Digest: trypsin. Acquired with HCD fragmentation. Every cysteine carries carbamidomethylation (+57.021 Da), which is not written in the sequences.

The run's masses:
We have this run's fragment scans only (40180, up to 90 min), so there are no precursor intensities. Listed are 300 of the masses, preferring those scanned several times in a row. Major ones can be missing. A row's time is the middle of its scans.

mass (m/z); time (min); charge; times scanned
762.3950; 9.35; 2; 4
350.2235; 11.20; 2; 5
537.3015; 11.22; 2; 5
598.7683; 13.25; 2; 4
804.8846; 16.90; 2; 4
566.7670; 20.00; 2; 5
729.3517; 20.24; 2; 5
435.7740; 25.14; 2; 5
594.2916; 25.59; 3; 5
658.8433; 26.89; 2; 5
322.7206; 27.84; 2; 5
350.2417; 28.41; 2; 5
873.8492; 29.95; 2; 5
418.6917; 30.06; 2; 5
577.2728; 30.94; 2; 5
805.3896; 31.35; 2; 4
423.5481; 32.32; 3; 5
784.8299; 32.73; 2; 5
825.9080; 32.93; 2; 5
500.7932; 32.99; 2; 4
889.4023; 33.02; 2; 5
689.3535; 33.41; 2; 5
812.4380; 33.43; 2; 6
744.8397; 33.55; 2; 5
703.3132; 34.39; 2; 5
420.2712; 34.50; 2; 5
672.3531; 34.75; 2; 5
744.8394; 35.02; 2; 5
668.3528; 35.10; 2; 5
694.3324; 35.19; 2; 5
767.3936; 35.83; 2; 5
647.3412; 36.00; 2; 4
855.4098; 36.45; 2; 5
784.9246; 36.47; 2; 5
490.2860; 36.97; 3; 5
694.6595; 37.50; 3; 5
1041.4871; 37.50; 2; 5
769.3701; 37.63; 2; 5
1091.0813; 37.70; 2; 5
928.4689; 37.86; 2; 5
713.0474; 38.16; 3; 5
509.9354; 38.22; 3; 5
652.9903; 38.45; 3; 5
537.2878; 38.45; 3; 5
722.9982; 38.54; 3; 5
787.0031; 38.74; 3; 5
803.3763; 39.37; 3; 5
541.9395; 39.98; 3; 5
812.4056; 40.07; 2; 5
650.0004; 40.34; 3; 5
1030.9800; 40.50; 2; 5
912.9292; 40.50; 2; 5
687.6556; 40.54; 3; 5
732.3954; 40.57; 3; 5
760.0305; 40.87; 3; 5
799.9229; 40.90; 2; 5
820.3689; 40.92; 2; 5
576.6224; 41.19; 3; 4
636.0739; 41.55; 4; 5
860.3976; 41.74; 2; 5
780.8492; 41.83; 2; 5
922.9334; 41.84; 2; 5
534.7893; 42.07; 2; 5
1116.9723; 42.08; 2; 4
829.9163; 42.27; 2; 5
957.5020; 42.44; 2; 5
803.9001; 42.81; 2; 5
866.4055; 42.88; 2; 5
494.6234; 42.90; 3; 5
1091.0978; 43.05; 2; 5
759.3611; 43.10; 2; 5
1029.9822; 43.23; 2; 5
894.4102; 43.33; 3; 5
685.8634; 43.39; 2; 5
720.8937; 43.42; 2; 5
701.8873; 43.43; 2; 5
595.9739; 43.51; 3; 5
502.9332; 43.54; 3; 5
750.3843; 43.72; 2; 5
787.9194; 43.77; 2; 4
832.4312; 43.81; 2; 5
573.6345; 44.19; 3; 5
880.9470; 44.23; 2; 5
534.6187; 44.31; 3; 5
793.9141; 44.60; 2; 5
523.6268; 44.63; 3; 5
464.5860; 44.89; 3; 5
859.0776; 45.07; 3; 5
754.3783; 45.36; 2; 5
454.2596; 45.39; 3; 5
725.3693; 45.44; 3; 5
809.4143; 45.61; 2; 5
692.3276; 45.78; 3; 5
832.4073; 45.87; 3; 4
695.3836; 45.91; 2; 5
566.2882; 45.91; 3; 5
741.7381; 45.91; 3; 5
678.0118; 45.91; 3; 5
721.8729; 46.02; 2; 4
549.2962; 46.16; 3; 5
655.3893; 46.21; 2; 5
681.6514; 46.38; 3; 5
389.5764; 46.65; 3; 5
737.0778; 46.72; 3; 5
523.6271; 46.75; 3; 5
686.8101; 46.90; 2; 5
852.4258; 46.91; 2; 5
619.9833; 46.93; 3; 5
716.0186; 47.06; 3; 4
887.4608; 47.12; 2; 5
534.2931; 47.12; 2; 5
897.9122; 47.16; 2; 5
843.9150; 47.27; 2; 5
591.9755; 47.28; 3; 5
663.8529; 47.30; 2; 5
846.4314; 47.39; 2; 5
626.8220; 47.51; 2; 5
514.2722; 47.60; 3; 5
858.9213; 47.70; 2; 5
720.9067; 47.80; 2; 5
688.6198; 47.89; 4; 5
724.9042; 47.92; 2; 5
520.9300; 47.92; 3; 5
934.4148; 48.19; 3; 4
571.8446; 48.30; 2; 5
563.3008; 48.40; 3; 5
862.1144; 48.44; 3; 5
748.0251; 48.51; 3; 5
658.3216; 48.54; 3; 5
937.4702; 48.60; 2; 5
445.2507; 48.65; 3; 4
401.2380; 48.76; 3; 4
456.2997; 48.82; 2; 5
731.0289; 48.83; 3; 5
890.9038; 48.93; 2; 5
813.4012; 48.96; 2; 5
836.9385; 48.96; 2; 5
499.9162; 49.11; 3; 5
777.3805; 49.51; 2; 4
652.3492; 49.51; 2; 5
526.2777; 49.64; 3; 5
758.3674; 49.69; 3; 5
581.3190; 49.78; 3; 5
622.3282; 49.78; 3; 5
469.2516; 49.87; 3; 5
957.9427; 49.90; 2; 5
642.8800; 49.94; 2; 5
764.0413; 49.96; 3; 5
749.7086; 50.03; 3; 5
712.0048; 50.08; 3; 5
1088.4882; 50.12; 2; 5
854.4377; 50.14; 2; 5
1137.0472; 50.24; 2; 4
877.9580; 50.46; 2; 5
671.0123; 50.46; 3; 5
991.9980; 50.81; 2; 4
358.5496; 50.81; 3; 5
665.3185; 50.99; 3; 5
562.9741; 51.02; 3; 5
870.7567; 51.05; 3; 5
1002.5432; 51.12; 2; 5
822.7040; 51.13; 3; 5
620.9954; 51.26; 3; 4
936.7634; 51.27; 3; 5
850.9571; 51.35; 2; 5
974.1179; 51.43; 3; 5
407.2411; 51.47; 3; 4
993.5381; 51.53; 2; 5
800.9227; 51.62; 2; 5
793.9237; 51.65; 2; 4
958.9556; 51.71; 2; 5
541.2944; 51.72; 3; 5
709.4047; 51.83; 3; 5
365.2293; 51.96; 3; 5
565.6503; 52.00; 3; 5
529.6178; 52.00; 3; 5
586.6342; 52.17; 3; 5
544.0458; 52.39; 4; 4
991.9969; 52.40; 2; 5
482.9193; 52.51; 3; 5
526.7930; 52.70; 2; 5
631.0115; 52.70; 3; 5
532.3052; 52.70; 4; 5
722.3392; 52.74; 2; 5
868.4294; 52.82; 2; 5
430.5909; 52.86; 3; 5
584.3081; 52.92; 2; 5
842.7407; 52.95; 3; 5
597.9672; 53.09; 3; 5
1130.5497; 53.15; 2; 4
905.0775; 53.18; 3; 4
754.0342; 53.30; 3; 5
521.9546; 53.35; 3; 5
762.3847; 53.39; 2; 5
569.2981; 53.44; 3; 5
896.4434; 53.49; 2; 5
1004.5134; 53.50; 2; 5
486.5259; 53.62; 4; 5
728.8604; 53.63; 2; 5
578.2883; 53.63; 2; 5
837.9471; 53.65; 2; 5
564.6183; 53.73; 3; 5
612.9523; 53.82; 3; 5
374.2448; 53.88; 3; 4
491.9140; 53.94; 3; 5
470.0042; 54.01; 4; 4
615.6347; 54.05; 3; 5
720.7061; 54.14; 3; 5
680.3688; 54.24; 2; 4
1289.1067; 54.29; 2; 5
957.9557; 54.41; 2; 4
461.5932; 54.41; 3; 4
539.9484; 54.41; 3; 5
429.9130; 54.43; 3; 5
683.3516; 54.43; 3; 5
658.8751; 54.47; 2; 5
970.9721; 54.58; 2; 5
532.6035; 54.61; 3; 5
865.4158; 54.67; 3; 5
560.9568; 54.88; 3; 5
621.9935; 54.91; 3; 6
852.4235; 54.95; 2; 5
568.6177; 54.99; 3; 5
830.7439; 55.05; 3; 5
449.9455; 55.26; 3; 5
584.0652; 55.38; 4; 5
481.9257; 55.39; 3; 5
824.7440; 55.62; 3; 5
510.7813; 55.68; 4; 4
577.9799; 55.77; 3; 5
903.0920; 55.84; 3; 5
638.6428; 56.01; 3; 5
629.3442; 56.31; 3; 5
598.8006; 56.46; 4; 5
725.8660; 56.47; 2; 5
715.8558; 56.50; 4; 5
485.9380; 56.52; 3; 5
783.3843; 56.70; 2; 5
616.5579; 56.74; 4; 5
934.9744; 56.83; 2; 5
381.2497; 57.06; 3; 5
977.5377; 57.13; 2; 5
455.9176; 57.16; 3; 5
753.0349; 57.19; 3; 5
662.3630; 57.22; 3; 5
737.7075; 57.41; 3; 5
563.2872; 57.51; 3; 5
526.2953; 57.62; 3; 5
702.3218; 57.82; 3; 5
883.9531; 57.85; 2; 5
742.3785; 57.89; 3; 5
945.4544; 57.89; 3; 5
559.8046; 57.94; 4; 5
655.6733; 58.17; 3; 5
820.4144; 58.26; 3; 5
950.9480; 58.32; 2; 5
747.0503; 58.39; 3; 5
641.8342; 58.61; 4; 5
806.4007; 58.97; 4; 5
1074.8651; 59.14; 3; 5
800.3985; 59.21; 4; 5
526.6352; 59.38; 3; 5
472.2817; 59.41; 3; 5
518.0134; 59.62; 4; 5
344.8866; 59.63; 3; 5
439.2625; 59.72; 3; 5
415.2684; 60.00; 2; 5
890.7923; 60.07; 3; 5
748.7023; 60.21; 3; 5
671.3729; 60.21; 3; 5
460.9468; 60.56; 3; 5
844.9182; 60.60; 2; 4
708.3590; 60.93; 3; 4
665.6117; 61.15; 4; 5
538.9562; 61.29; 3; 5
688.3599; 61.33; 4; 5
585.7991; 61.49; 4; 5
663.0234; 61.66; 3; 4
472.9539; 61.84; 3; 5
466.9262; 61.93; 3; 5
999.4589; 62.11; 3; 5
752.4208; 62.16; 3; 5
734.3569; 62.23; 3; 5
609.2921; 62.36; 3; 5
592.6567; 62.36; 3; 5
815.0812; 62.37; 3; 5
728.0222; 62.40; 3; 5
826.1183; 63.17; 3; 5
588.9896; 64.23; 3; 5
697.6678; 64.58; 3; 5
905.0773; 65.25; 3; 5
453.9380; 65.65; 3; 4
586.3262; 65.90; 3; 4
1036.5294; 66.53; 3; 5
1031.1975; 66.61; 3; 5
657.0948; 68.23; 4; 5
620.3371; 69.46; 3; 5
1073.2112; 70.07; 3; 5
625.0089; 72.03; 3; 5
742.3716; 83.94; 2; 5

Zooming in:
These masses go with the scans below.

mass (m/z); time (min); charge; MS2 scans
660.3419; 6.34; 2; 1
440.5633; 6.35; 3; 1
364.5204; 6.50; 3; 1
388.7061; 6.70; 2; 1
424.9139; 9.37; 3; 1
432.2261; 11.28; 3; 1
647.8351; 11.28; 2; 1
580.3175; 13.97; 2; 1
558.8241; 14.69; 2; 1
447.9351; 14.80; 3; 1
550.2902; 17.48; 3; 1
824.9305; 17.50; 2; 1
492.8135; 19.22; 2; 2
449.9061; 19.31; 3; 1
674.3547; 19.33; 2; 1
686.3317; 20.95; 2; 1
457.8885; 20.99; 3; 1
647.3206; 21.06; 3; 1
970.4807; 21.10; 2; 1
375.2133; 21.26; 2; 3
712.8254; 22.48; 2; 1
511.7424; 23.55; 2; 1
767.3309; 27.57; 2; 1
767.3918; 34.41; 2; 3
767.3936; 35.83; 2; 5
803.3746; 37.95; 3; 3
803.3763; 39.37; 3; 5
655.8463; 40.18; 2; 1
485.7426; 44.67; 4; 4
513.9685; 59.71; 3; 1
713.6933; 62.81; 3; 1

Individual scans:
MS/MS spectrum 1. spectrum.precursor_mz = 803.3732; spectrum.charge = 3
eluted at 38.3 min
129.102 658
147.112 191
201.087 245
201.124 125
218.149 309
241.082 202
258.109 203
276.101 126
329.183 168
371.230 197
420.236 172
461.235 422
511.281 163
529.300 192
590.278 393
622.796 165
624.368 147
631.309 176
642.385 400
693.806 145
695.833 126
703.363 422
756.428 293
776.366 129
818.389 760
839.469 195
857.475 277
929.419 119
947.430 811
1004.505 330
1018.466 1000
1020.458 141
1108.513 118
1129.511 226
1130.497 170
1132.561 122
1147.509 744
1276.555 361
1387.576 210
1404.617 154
Peptide candidates: {"KLEGTINTMQEEAEDVENEAR picked at isotope +2": 0.30, "KLEGTINTMQEEAEDVEN[Deamidated]EAR picked at isotope +1": 0.30, "KLEGTINTMQ[Deamidated]EEAEDVENEAR picked at isotope +1": 0.15, "something else": 0.25}
The 1 Da shift has two readings: isotope or deamidation.
Peak assignments for the first candidate:
371.230 b3
529.300 b5
642.385 b6
756.428 b7
857.475 b8
624.368 b6-H2O
839.469 b8-H2O
420.236 b8-H2O^2
329.183 int. TIN

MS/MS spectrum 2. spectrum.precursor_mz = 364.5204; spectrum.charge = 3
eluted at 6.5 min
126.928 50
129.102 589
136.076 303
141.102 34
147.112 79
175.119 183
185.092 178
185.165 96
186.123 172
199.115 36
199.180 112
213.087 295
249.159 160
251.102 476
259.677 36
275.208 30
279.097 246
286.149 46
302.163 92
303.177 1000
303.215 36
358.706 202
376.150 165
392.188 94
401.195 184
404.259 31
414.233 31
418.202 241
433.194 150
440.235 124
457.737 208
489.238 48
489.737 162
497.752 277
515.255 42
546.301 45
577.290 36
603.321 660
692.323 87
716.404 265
Peptide candidates: {"PDYLGKDQR": 0.99}
Peak assignments:
175.119 y1
303.177 y2
418.202 y3
546.301 y4
603.321 y5
302.163 y5^2
716.404 y6
358.706 y6^2
440.235 y7^2
497.752 y8^2
213.087 b2
376.150 b3
489.238 b4
286.149 y2-NH3
185.092 a2
186.123 int. GK
251.102 int. DY-CO
279.097 int. DY
414.233 int. LGKD
136.076 immonium Y

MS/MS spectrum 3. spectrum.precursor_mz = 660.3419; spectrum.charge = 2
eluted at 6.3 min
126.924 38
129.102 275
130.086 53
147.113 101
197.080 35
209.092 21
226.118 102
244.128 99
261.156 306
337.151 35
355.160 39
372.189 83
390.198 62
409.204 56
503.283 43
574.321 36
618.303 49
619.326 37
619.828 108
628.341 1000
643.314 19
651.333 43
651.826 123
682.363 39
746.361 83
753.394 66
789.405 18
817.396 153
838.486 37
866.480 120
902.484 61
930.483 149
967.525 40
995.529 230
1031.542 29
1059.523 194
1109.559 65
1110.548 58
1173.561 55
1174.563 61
Peptide candidates: {"NRM[Oxidation]TVQALENK": 0.98}
Peak assignments:
147.113 y1
261.156 y2
390.198 y3
503.283 y4
574.321 y5
902.484 y8
618.303 b5
746.361 b6
817.396 b7
409.204 b7^2
930.483 b8
1059.523 b9
1173.561 b10
129.102 y1-H2O
130.086 y1-NH3
244.128 y2-NH3
372.189 y3-H2O
682.363 b6-CH4SO
866.480 b8-CH4SO
995.529 b9-CH4SO
789.405 a7
628.341 p-CH4SO^2
651.333 p-H2O^2
651.826 p-NH3^2
1174.563 b10 iso1

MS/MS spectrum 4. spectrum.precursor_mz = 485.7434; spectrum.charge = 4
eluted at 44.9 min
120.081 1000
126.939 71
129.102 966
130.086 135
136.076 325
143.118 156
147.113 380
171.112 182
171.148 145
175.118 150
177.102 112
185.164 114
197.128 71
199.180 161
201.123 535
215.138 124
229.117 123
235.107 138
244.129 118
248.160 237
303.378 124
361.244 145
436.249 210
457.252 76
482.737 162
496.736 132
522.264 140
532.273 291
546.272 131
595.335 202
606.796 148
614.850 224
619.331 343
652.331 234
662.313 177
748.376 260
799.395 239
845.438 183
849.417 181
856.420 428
Peptide candidates: {"KVDSDKDGFVTEEELTK": 0.99}
Peak assignments:
147.113 y1
248.160 y2
361.244 y3
619.331 y5
748.376 y6
849.417 y7
799.395 y14^2
496.736 b9^2
546.272 b10^2
129.102 y1-H2O
130.086 y1-NH3
120.081 immonium F

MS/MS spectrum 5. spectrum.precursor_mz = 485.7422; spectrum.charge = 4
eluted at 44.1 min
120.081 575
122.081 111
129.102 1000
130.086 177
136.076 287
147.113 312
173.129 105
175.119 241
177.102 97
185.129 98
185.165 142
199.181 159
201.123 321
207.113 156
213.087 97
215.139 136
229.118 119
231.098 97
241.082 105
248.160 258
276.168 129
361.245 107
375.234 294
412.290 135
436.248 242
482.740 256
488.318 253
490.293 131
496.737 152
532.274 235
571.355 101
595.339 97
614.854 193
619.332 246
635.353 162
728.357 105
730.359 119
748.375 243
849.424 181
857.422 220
Same precursor as scan 4. Shared peaks include that scan's b9^2, y1, y2, y3, y5, y6 and y7.
Peptide candidates: {"KVDSDKDGFVTEEELTK": 0.99}
Peak assignments:
147.113 y1
248.160 y2
361.245 y3
490.293 y4
619.332 y5
748.375 y6
849.424 y7
496.737 b9^2
129.102 y1-H2O
130.086 y1-NH3
730.359 y6-H2O
120.081 immonium F

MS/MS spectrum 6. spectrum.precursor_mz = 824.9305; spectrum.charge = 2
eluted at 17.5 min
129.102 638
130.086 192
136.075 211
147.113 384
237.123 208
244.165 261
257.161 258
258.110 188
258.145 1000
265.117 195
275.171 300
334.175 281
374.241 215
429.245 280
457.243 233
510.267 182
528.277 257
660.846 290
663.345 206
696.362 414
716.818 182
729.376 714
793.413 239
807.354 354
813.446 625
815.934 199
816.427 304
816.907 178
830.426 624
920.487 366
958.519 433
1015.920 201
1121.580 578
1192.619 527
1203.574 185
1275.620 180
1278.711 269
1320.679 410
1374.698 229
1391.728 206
Peptide candidates: {"SGIAGAAYKTPEEVQK": 0.99}
Peak assignments:
147.113 y1
275.171 y2
374.241 y3
729.376 y6
830.426 y7
958.519 y8
1121.580 y9
1192.619 y10
1320.679 y12
660.846 y12^2
1391.728 y13
696.362 y13^2
258.145 b3
457.243 b6
528.277 b7
920.487 b10
1275.620 b13
1374.698 b14
129.102 y1-H2O
130.086 y1-NH3
257.161 y2-H2O
510.267 b7-H2O
429.245 a6
815.934 p-H2O^2
816.427 p-NH3^2
136.075 immonium Y

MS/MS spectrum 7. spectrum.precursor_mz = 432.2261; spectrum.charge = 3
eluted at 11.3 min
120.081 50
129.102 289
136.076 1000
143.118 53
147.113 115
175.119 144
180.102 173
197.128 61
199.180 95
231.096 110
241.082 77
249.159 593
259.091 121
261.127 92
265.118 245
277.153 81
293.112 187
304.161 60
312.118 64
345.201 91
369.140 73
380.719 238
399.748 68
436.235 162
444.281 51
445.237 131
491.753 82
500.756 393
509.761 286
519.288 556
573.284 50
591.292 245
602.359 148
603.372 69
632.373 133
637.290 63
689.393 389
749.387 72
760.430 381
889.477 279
Peptide candidates: {"LYEEAGISKER": 0.99}
Peak assignments:
175.119 y1
304.161 y2
519.288 y4
632.373 y5
689.393 y6
345.201 y6^2
760.430 y7
380.719 y7^2
889.477 y8
445.237 y8^2
509.761 y9^2
591.292 y10^2
277.153 b2
436.235 y8-H2O^2
500.756 y9-H2O^2
249.159 a2
231.096 int. EE-CO
241.082 int. EE-H2O
259.091 int. EE
265.118 int. YE-CO
293.112 int. YE
136.076 immonium Y

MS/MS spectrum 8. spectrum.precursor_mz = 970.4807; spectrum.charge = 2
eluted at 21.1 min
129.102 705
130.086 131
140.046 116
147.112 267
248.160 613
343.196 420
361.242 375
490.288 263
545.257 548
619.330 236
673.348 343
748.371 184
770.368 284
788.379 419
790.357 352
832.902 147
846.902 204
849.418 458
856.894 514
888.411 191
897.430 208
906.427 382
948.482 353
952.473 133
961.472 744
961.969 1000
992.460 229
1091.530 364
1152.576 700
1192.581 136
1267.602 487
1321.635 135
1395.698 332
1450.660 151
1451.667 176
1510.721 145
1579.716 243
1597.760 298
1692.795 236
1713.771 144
Same neutral mass as scan 4, in a different charge state, but 24 min earlier. Recurring here: that scan's y1, y2, y3, y5, y6 and y7.
Peptide candidates: {"KVDSDKDGFVTEEELTK": 0.99}
Peak assignments:
147.112 y1
248.160 y2
361.242 y3
490.288 y4
619.330 y5
748.371 y6
849.418 y7
948.482 y8
1152.576 y10
1267.602 y11
1395.698 y12
1510.721 y13
1597.760 y14
856.894 y15^2
906.427 y16^2
343.196 b3
545.257 b5
673.348 b6
788.379 b7
992.460 b9
1091.530 b10
1192.581 b11
1321.635 b12
1450.660 b13
1579.716 b14
790.357 b14^2
1692.795 b15
846.902 b15^2
897.430 b16^2
129.102 y1-H2O
130.086 y1-NH3
770.368 b7-H2O
888.411 b16-H2O^2
961.472 p-H2O^2
961.969 p-NH3^2
1451.667 b13 iso1

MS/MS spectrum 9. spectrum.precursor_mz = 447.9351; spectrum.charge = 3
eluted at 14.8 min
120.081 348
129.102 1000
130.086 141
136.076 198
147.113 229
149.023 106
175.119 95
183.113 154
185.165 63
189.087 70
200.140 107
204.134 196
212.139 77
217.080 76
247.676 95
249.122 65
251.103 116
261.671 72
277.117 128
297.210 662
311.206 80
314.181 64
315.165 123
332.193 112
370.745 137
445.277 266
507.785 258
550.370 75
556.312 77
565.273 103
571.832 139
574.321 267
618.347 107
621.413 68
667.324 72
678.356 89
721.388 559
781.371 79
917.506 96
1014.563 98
Peptide candidates: {"AKKPPVFELQGK": 0.99}
Peak assignments:
147.113 y1
204.134 y2
332.193 y3
445.277 y4
574.321 y5
721.388 y6
917.506 y8
1014.563 y9
507.785 y9^2
571.832 y10^2
200.140 b2
261.671 b5^2
621.413 b6
311.206 b6^2
129.102 y1-H2O
130.086 y1-NH3
314.181 y3-H2O
315.165 y3-NH3
556.312 y5-H2O
183.113 b2-NH3
249.122 int. FE-CO
277.117 int. FE
120.081 immonium F

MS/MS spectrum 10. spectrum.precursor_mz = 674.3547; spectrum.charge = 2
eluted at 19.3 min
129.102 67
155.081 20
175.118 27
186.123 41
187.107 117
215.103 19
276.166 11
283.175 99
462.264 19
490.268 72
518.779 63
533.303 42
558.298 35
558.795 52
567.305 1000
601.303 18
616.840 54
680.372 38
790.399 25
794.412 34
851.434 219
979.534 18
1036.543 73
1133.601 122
Peptide candidates: {"DVPGKGNFASVTR": 0.99}
Peak assignments:
175.118 y1
276.166 y2
462.264 y4
533.303 y5
680.372 y6
794.412 y7
851.434 y8
979.534 y9
490.268 y9^2
1036.543 y10
518.779 y10^2
1133.601 y11
567.305 y11^2
616.840 y12^2
215.103 b2
558.298 y11-H2O^2
558.795 y11-NH3^2
187.107 a2
155.081 int. PG
186.123 int. GK
283.175 int. PGK

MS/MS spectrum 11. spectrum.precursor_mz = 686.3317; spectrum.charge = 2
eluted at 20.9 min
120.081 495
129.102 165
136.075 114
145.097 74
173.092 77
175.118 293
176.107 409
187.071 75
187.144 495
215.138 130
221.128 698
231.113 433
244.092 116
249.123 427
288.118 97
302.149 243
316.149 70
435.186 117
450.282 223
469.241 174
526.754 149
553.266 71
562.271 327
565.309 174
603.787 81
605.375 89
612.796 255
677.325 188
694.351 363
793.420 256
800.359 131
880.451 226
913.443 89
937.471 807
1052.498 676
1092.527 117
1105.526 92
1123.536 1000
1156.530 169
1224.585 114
Peptide candidates: {"FTADGSVEDFKR": 0.99}
Peak assignments:
175.118 y1
450.282 y3
565.309 y4
694.351 y5
793.420 y6
880.451 y7
937.471 y8
469.241 y8^2
1052.498 y9
526.754 y9^2
1123.536 y10
562.271 y10^2
1224.585 y11
612.796 y11^2
249.123 b2
435.186 b4
1105.526 y10-H2O
553.266 y10-H2O^2
603.787 y11-H2O^2
231.113 b2-H2O
302.149 b3-H2O
221.128 a2
677.325 p-H2O^2
145.097 int. TA-CO
173.092 int. TA
187.071 int. AD
244.092 int. ADG
288.118 int. TAD
316.149 int. SVE
120.081 immonium F

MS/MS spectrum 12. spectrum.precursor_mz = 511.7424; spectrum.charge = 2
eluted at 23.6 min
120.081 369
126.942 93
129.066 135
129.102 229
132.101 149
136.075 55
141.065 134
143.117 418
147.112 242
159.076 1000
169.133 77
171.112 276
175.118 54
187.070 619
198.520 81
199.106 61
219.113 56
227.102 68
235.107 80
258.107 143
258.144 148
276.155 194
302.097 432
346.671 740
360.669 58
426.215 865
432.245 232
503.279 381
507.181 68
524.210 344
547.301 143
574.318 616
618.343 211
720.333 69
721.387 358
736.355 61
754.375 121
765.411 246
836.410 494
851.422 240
Peptide candidates: {"DADFAAGVEK": 0.99}
Peak assignments:
147.112 y1
276.155 y2
432.245 y4
503.279 y5
574.318 y6
721.387 y7
836.410 y8
187.070 b2
302.097 b3
129.102 y1-H2O
258.144 y2-H2O
159.076 a2
129.066 int. AG
219.113 int. FA
120.081 immonium F

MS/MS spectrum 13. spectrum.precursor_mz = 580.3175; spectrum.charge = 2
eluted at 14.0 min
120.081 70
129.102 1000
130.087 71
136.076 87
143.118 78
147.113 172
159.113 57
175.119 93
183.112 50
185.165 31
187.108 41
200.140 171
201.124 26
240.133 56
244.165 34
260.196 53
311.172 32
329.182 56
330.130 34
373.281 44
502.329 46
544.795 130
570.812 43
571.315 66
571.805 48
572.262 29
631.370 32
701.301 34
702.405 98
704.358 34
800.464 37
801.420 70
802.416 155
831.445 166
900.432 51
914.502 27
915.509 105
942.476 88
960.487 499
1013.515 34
Peptide candidates: {"AKEEAEELLK": 0.90}
Peak assignments:
147.113 y1
260.196 y2
373.281 y3
502.329 y4
631.370 y5
702.405 y6
831.445 y7
960.487 y8
544.795 y9^2
200.140 b2
329.182 b3
900.432 b8
1013.515 b9
129.102 y1-H2O
130.087 y1-NH3
942.476 y8-H2O
183.112 b2-NH3
311.172 b3-H2O
571.315 p-H2O^2
571.805 p-NH3^2
330.130 int. EEA

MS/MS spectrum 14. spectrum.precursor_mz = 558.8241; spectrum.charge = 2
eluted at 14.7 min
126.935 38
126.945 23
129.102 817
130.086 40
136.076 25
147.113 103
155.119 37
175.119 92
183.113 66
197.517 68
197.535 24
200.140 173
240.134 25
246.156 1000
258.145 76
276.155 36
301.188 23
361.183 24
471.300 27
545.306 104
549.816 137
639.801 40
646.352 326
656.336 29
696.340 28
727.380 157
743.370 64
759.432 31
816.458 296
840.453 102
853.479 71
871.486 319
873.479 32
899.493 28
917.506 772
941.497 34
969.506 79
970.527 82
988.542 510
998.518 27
Peptide candidates: {"KATGLTALDAR": 0.99}
Peak assignments:
175.119 y1
246.156 y2
361.183 y3
545.306 y5
646.352 y6
759.432 y7
816.458 y8
917.506 y9
988.542 y10
200.140 b2
301.188 b3
871.486 b9
899.493 y9-H2O
970.527 y10-H2O
183.113 b2-NH3
853.479 b9-H2O
549.816 p-H2O^2

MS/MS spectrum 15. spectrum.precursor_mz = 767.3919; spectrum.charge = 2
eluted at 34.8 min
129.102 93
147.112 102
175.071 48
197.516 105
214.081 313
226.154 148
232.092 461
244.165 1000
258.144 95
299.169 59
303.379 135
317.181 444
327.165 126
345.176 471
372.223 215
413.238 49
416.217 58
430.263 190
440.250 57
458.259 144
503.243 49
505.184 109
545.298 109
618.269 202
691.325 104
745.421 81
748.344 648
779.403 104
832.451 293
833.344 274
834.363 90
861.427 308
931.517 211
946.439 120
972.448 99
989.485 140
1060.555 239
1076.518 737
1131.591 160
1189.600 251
Peptide candidates: {"SSGLLSQLGSTSGDPK": 0.99}
Peak assignments:
147.112 y1
244.165 y2
416.217 y4
503.243 y5
691.325 y7
748.344 y8
861.427 y9
989.485 y10
1076.518 y11
1189.600 y12
175.071 b2
232.092 b3
345.176 b4
458.259 b5
129.102 y1-H2O
226.154 y2-H2O
214.081 b3-H2O
327.165 b4-H2O
440.250 b5-H2O
317.181 a4
430.263 a5
258.144 int. SGL
299.169 int. QLG

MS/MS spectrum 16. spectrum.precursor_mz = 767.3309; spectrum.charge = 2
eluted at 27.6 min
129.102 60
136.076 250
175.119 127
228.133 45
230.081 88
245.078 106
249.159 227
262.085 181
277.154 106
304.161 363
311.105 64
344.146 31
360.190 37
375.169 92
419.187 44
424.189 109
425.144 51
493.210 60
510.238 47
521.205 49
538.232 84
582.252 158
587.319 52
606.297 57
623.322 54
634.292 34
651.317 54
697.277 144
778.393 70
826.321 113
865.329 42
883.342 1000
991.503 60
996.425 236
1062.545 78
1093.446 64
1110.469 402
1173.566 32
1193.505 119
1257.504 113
Peptide candidates: {"LYM[Oxidation]NLGEDYDER": 0.99}
Peak assignments:
175.119 y1
304.161 y2
419.187 y3
582.252 y4
697.277 y5
826.321 y6
883.342 y7
996.425 y8
1110.469 y9
1257.504 y10
277.154 b2
424.189 b3
538.232 b4
651.317 b5
865.329 y7-H2O
1093.446 y9-NH3
1193.505 y10-CH4SO
360.190 b3-CH4SO
521.205 b4-NH3
587.319 b5-CH4SO
634.292 b5-NH3
249.159 a2
510.238 a4
623.322 a5
228.133 int. NL
245.078 int. ED
262.085 int. M[Oxidation]N
311.105 int. YM[Oxidation]
375.169 int. M[Oxidation]NL
136.076 immonium Y

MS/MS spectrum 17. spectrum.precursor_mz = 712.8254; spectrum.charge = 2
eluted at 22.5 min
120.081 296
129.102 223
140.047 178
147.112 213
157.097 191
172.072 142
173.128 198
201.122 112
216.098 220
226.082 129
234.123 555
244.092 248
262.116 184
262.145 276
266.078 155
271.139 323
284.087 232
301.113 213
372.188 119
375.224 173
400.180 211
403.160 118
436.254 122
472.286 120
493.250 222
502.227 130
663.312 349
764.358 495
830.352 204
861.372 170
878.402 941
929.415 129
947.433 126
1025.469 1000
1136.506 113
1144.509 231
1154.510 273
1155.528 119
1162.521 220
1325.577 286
Peptide candidates: {"VGNEFNTCQLDK": 0.99}
Peak assignments:
147.112 y1
375.224 y3
663.312 y5
764.358 y6
878.402 y7
1025.469 y8
1154.510 y9
1325.577 y11
157.097 b2
271.139 b3
400.180 b4
861.372 y7-NH3
1136.506 y9-H2O
129.102 a2
372.188 a4
172.072 int. GN
216.098 int. NT
226.082 int. NE-H2O
234.123 int. FN-CO
244.092 int. NE
262.116 int. FN
301.113 int. GNE
120.081 immonium F

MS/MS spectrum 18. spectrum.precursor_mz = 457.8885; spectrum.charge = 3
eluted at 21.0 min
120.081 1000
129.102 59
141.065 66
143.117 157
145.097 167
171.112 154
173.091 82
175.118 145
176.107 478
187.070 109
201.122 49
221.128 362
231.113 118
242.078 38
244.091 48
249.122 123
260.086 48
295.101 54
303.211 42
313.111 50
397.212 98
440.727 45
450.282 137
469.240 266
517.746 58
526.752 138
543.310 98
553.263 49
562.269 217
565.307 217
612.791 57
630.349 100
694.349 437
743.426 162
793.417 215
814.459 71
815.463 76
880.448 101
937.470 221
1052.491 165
The same neutral mass as scan 11, at another charge and at about the same time. Shared peaks include that scan's y6, y7, y8, y8^2, y9, y9^2, y10^2 and y11^2.
Peptide candidates: {"FTADGSVEDFKR": 0.99}
Peak assignments:
175.118 y1
303.211 y2
450.282 y3
565.307 y4
694.349 y5
793.417 y6
397.212 y6^2
880.448 y7
440.727 y7^2
937.470 y8
469.240 y8^2
1052.491 y9
526.752 y9^2
562.269 y10^2
612.791 y11^2
249.122 b2
517.746 y9-H2O^2
553.263 y10-H2O^2
231.113 b2-H2O
221.128 a2
145.097 int. TA-CO
173.091 int. TA
187.070 int. AD
242.078 int. DGS-H2O
244.091 int. ADG
260.086 int. DGS
120.081 immonium F

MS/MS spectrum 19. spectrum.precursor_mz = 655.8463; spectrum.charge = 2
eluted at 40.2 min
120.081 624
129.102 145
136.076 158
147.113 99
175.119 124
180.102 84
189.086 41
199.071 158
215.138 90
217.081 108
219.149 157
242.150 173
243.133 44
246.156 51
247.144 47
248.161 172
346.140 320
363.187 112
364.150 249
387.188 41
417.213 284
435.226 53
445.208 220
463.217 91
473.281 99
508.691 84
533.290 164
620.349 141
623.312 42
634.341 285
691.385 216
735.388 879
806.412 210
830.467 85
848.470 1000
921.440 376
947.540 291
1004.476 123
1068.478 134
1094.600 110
Peptide candidates: {"ESFVITTGIDTK": 0.99}
Peak assignments:
147.113 y1
248.161 y2
363.187 y3
533.290 y5
634.341 y6
735.388 y7
848.470 y8
947.540 y9
1094.600 y10
217.081 b2
364.150 b3
463.217 b4
129.102 y1-H2O
830.467 y8-H2O
199.071 b2-H2O
346.140 b3-H2O
445.208 b4-H2O
189.086 a2
435.226 a4
215.138 int. IT
219.149 int. FV-CO
247.144 int. FV
387.188 int. TGID
120.081 immonium F
Probably mixed in: AGLM[Oxidation]DDAFNLAR, 2+, precursor 655.31. Ions: y1 175.119, b3 242.150, y2 246.156, y4 473.281, y5 620.349, y6 691.385, y7 806.412, y8 921.440, y9 1068.478

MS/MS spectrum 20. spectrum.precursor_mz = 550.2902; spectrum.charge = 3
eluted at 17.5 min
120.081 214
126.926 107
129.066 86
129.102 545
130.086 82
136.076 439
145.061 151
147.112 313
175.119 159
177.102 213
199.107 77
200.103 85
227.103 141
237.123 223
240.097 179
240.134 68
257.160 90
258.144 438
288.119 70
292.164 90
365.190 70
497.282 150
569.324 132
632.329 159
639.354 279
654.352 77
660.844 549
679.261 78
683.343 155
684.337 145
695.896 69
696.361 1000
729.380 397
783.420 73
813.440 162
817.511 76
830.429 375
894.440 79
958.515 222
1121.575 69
The same neutral mass as scan 6, at another charge and at about the same time. Shared peaks include scan 6's b3, y1, y6, y7, y8, y9, y12^2 and y13^2.
Peptide candidates: {"SGIAGAAYKTPEEVQK": 0.99}
Peak assignments:
147.112 y1
632.329 y5
729.380 y6
365.190 y6^2
830.429 y7
958.515 y8
1121.575 y9
660.844 y12^2
696.361 y13^2
145.061 b2
258.144 b3
129.102 y1-H2O
130.086 y1-NH3
257.160 y2-H2O
240.134 b3-H2O
129.066 int. AG
199.107 int. TP
200.103 int. AGA
227.103 int. PE
292.164 int. YK
136.076 immonium Y

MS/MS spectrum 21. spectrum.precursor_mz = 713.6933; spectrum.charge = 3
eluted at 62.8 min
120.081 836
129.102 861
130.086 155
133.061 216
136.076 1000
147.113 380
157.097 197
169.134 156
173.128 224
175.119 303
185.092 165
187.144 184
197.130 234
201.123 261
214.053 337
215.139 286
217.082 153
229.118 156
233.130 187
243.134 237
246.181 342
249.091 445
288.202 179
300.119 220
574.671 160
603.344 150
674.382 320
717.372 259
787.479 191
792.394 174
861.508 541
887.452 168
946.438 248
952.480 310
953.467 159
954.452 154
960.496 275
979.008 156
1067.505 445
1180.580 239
Peptide candidates: {"TM[Oxidation]LELLNQLDGFDSKGDVK": 0.90}
Peak assignments:
147.113 y1
246.181 y2
952.480 y9
1067.505 y10
1180.580 y11
249.091 b2
717.372 b6
129.102 y1-H2O
130.086 y1-NH3
185.092 b2-CH4SO
120.081 immonium F

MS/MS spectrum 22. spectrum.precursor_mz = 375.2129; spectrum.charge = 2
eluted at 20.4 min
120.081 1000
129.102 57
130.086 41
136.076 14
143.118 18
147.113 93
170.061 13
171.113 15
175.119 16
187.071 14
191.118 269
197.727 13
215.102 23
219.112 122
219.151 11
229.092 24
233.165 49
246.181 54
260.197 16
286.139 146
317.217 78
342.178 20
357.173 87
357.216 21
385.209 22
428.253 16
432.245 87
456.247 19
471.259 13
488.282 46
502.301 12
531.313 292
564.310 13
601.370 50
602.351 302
Peptide candidates: {"FAVDAVK": 0.99}
Peak assignments:
147.113 y1
246.181 y2
317.217 y3
432.245 y4
531.313 y5
602.351 y6
219.112 b2
129.102 y1-H2O
130.086 y1-NH3
191.118 a2
143.118 int. AV-CO
171.113 int. AV
187.071 int. DA
215.102 int. VD
286.139 int. AVD
357.173 int. AVDA
385.209 int. VDAV
120.081 immonium F

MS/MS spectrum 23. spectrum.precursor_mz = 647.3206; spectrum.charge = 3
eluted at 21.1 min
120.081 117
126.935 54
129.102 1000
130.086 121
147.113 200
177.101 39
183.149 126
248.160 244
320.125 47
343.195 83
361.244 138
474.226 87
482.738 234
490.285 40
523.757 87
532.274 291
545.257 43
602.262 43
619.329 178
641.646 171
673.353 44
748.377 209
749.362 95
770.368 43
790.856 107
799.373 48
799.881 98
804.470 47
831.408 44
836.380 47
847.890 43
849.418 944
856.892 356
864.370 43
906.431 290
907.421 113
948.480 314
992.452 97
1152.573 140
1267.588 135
The same neutral mass as scan 5, at another charge, but 23 min earlier. The peaks in common include that scan's y1, y2, y3, y4, y5, y6 and y7.
Peptide candidates: {"KVDSDKDGFVTEEELTK": 0.99}
Peak assignments:
147.113 y1
248.160 y2
361.244 y3
490.285 y4
619.329 y5
748.377 y6
849.418 y7
948.480 y8
1152.573 y10
1267.588 y11
799.373 y14^2
856.892 y15^2
906.431 y16^2
343.195 b3
545.257 b5
673.353 b6
992.452 b9
129.102 y1-H2O
130.086 y1-NH3
831.408 y7-H2O
790.856 y14-NH3^2
847.890 y15-H2O^2
770.368 b7-H2O
641.646 p-NH3^3
320.125 int. DGF
120.081 immonium F

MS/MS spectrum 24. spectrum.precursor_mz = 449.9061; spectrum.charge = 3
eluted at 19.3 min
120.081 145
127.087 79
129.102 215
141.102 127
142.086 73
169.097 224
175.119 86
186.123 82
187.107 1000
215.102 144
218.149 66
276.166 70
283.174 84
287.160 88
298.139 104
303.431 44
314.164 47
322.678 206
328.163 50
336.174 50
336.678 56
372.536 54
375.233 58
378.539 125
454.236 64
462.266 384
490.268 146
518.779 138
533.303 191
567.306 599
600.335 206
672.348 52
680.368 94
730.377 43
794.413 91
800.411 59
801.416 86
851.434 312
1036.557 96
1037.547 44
The same neutral mass as scan 10, in a different charge state and at about the same time. The peaks in common include that scan's y5, y6, y7, y8, y9^2, y10, y10^2 and y11^2.
Peptide candidates: {"DVPGKGNFASVTR": 0.99}
Peak assignments:
175.119 y1
276.166 y2
375.233 y3
462.266 y4
533.303 y5
680.368 y6
794.413 y7
851.434 y8
490.268 y9^2
1036.557 y10
518.779 y10^2
567.306 y11^2
378.539 y11^3
215.102 b2
187.107 a2
186.123 int. GK
283.174 int. PGK
120.081 immonium F

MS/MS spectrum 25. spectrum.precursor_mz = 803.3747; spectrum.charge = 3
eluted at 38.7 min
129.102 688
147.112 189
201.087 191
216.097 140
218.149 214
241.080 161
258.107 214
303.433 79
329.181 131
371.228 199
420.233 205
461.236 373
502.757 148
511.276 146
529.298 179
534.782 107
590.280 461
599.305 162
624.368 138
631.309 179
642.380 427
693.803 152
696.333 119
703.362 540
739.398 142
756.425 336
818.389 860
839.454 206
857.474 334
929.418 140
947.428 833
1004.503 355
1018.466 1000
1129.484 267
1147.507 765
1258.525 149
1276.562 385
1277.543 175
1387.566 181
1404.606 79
Peptide candidates: {"KLEGTINTMQEEAEDVENEAR picked at isotope +2": 0.65, "KLEGTINTMQEEAEDVEN[Deamidated]EAR picked at isotope +1": 0.10, "something else": 0.25}
The 1 Da shift has two readings: isotope or deamidation.
Peak assignments for the first candidate:
371.228 b3
529.298 b5
642.380 b6
756.425 b7
857.474 b8
624.368 b6-H2O
739.398 b7-NH3
839.454 b8-H2O
420.233 b8-H2O^2
329.181 int. TIN

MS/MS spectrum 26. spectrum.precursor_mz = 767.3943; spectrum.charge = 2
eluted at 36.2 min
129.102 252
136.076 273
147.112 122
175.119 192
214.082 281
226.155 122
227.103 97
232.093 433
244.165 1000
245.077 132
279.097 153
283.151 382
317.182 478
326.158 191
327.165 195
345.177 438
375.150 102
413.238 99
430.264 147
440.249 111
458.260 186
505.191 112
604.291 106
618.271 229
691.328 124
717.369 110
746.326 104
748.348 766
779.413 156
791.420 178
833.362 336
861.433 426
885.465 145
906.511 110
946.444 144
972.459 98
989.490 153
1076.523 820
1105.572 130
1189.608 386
The same precursor as scan 15. The peaks in common include that scan's y1, y2, y7, y8, y9, y10, y11 and y12.
Peptide candidates: {"SSGLLSQLGSTSGDPK": 0.99}
Peak assignments:
147.112 y1
244.165 y2
604.291 y6
691.328 y7
748.348 y8
861.433 y9
989.490 y10
1076.523 y11
1189.608 y12
232.093 b3
345.177 b4
458.260 b5
129.102 y1-H2O
226.155 y2-H2O
972.459 y10-NH3
214.082 b3-H2O
327.165 b4-H2O
440.249 b5-H2O
317.182 a4
430.264 a5

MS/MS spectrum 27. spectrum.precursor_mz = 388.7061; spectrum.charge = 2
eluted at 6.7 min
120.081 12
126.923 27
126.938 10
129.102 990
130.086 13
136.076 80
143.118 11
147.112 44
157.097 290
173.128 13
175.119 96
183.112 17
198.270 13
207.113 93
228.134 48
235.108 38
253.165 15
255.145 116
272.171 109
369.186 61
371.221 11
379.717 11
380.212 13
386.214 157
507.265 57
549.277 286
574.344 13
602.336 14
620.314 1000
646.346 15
Peptide candidates: {"GVAYNPR": 0.90}
Peak assignments:
175.119 y1
272.171 y2
386.214 y3
549.277 y4
620.314 y5
157.097 b2
228.134 b3
255.145 y2-NH3
369.186 y3-NH3
129.102 a2
207.113 int. AY-CO
235.108 int. AY
136.076 immonium Y

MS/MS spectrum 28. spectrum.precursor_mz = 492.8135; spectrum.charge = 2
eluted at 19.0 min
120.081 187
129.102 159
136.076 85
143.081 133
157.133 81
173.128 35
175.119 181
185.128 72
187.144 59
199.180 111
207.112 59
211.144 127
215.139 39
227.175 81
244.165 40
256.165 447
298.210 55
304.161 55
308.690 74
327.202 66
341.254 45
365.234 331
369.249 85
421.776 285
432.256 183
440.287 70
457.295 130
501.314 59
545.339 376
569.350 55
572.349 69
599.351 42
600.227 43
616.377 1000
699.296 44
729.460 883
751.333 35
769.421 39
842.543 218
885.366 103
Peptide candidates: {"AAILALKER": 0.99}
Peak assignments:
175.119 y1
304.161 y2
432.256 y3
545.339 y4
616.377 y5
308.690 y5^2
729.460 y6
365.234 y6^2
842.543 y7
421.776 y7^2
457.295 y8^2
143.081 b2
256.165 b3
369.249 b4
440.287 b5
599.351 y5-NH3
341.254 a4
157.133 int. AI-CO
185.128 int. AI
199.180 int. IL-CO
227.175 int. IL
298.210 int. AIL

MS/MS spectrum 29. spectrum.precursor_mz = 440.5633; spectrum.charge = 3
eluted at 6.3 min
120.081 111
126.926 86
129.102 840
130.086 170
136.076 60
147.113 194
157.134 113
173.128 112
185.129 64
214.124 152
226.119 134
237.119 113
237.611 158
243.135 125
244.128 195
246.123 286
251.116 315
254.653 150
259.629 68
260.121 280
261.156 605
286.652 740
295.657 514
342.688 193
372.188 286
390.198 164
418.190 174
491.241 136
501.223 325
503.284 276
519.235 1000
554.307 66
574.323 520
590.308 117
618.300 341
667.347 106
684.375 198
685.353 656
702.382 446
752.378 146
Same neutral mass as scan 3, at another charge and at about the same time. Recurring here: that scan's b5, y1, y2, y3, y4 and y5.
Peptide candidates: {"NRM[Oxidation]TVQALENK": 0.99}
Peak assignments:
147.113 y1
261.156 y2
390.198 y3
503.284 y4
574.323 y5
702.382 y6
418.190 b3
519.235 b4
260.121 b4^2
618.300 b5
129.102 y1-H2O
130.086 y1-NH3
244.128 y2-NH3
372.188 y3-H2O
243.135 y4-H2O^2
684.375 y6-H2O
685.353 y6-NH3
342.688 y6-H2O^2
501.223 b4-H2O
251.116 b4-H2O^2
554.307 b5-CH4SO
491.241 a4
590.308 a5
157.134 int. AL-CO
185.129 int. AL

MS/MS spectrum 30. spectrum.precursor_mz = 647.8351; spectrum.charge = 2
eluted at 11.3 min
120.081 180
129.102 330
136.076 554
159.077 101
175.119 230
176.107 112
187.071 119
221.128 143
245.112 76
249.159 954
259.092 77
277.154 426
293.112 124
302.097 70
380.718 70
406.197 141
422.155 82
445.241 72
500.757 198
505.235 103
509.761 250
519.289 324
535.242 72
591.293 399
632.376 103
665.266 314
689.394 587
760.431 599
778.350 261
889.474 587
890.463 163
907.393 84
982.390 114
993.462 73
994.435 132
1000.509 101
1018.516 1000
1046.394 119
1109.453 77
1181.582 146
Same neutral mass as scan 7, in a different charge state and at about the same time. Recurring here: scan 7's y5, y6, y7, y7^2, y8, y8^2, y9^2 and y10^2.
Peptide candidates: {"LYEEAGISKER": 0.99}
Peak assignments:
175.119 y1
519.289 y4
632.376 y5
689.394 y6
760.431 y7
380.718 y7^2
889.474 y8
445.241 y8^2
1018.516 y9
509.761 y9^2
1181.582 y10
591.293 y10^2
277.154 b2
406.197 b3
535.242 b4
1000.509 y9-H2O
500.757 y9-H2O^2
249.159 a2
259.092 int. EE
293.112 int. YE
422.155 int. YEE
136.076 immonium Y

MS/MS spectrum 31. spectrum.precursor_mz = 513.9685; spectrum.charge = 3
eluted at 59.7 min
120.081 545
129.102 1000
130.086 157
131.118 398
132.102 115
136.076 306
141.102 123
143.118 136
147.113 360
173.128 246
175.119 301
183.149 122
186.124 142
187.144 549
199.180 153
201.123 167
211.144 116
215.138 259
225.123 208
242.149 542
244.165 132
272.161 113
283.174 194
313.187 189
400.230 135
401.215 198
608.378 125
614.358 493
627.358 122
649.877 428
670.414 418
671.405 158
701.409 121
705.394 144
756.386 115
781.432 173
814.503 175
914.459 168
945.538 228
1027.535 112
Peptide candidates: {"LQAPGKFQPLEALK": 0.90}
Peak assignments:
147.113 y1
670.414 y6
945.538 y8
614.358 y11^2
649.877 y12^2
242.149 b2
313.187 b3
129.102 y1-H2O
130.086 y1-NH3
705.394 y13-NH3^2
225.123 b2-NH3
283.174 int. PGK
120.081 immonium F

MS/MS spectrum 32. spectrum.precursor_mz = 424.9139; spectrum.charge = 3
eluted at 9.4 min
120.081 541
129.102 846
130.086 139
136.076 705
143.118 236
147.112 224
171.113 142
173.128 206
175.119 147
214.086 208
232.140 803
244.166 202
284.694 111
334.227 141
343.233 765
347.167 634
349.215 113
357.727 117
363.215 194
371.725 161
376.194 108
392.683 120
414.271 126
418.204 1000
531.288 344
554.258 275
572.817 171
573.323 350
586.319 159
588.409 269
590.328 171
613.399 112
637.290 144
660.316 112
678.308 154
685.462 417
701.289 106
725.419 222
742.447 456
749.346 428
Peptide candidates: {"KTKLAAELAN[Deamidated]GR": 0.50, "KTKLAAEIAN[Deamidated]GR": 0.50}
Leucine and isoleucine cannot be told apart here.
Peak assignments for the first candidate:
175.119 y1
232.140 y2
347.167 y3
418.204 y4
531.288 y5
572.817 y11^2
613.399 b6
742.447 b7
371.725 b7^2
171.113 b3-NH3^2
725.419 b7-NH3
363.215 b7-NH3^2
343.233 int. TKL
414.271 int. TKLA

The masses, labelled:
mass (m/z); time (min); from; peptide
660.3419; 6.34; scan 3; NRM[Oxidation]TVQALENK
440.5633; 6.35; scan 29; NRM[Oxidation]TVQALENK
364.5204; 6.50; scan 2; PDYLGKDQR
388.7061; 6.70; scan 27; GVAYNPR
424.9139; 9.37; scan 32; KTKLAAELAN[Deamidated]GR (I or L uncertain)
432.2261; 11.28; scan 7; LYEEAGISKER
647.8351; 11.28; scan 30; LYEEAGISKER
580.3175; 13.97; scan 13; AKEEAEELLK
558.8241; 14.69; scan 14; KATGLTALDAR
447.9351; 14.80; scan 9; AKKPPVFELQGK
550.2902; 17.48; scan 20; SGIAGAAYKTPEEVQK
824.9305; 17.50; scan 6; SGIAGAAYKTPEEVQK
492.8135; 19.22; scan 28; AAILALKER
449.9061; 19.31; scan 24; DVPGKGNFASVTR
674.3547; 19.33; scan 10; DVPGKGNFASVTR
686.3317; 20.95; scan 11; FTADGSVEDFKR
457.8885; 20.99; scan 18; FTADGSVEDFKR
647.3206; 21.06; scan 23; KVDSDKDGFVTEEELTK
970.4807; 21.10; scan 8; KVDSDKDGFVTEEELTK
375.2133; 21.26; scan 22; FAVDAVK
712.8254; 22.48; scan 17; VGNEFNTCQLDK
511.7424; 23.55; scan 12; DADFAAGVEK
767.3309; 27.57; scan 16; LYM[Oxidation]NLGEDYDER
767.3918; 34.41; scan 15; SSGLLSQLGSTSGDPK
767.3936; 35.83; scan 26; SSGLLSQLGSTSGDPK
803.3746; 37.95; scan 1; KLEGTINTMQEEAEDVENEAR picked at isotope +2 (only a guess)
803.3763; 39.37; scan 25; KLEGTINTMQEEAEDVENEAR picked at isotope +2 (uncertain)
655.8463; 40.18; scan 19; ESFVITTGIDTK
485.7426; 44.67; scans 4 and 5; KVDSDKDGFVTEEELTK
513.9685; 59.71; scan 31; LQAPGKFQPLEALK
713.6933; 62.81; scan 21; TM[Oxidation]LELLNQLDGFDSKGDVK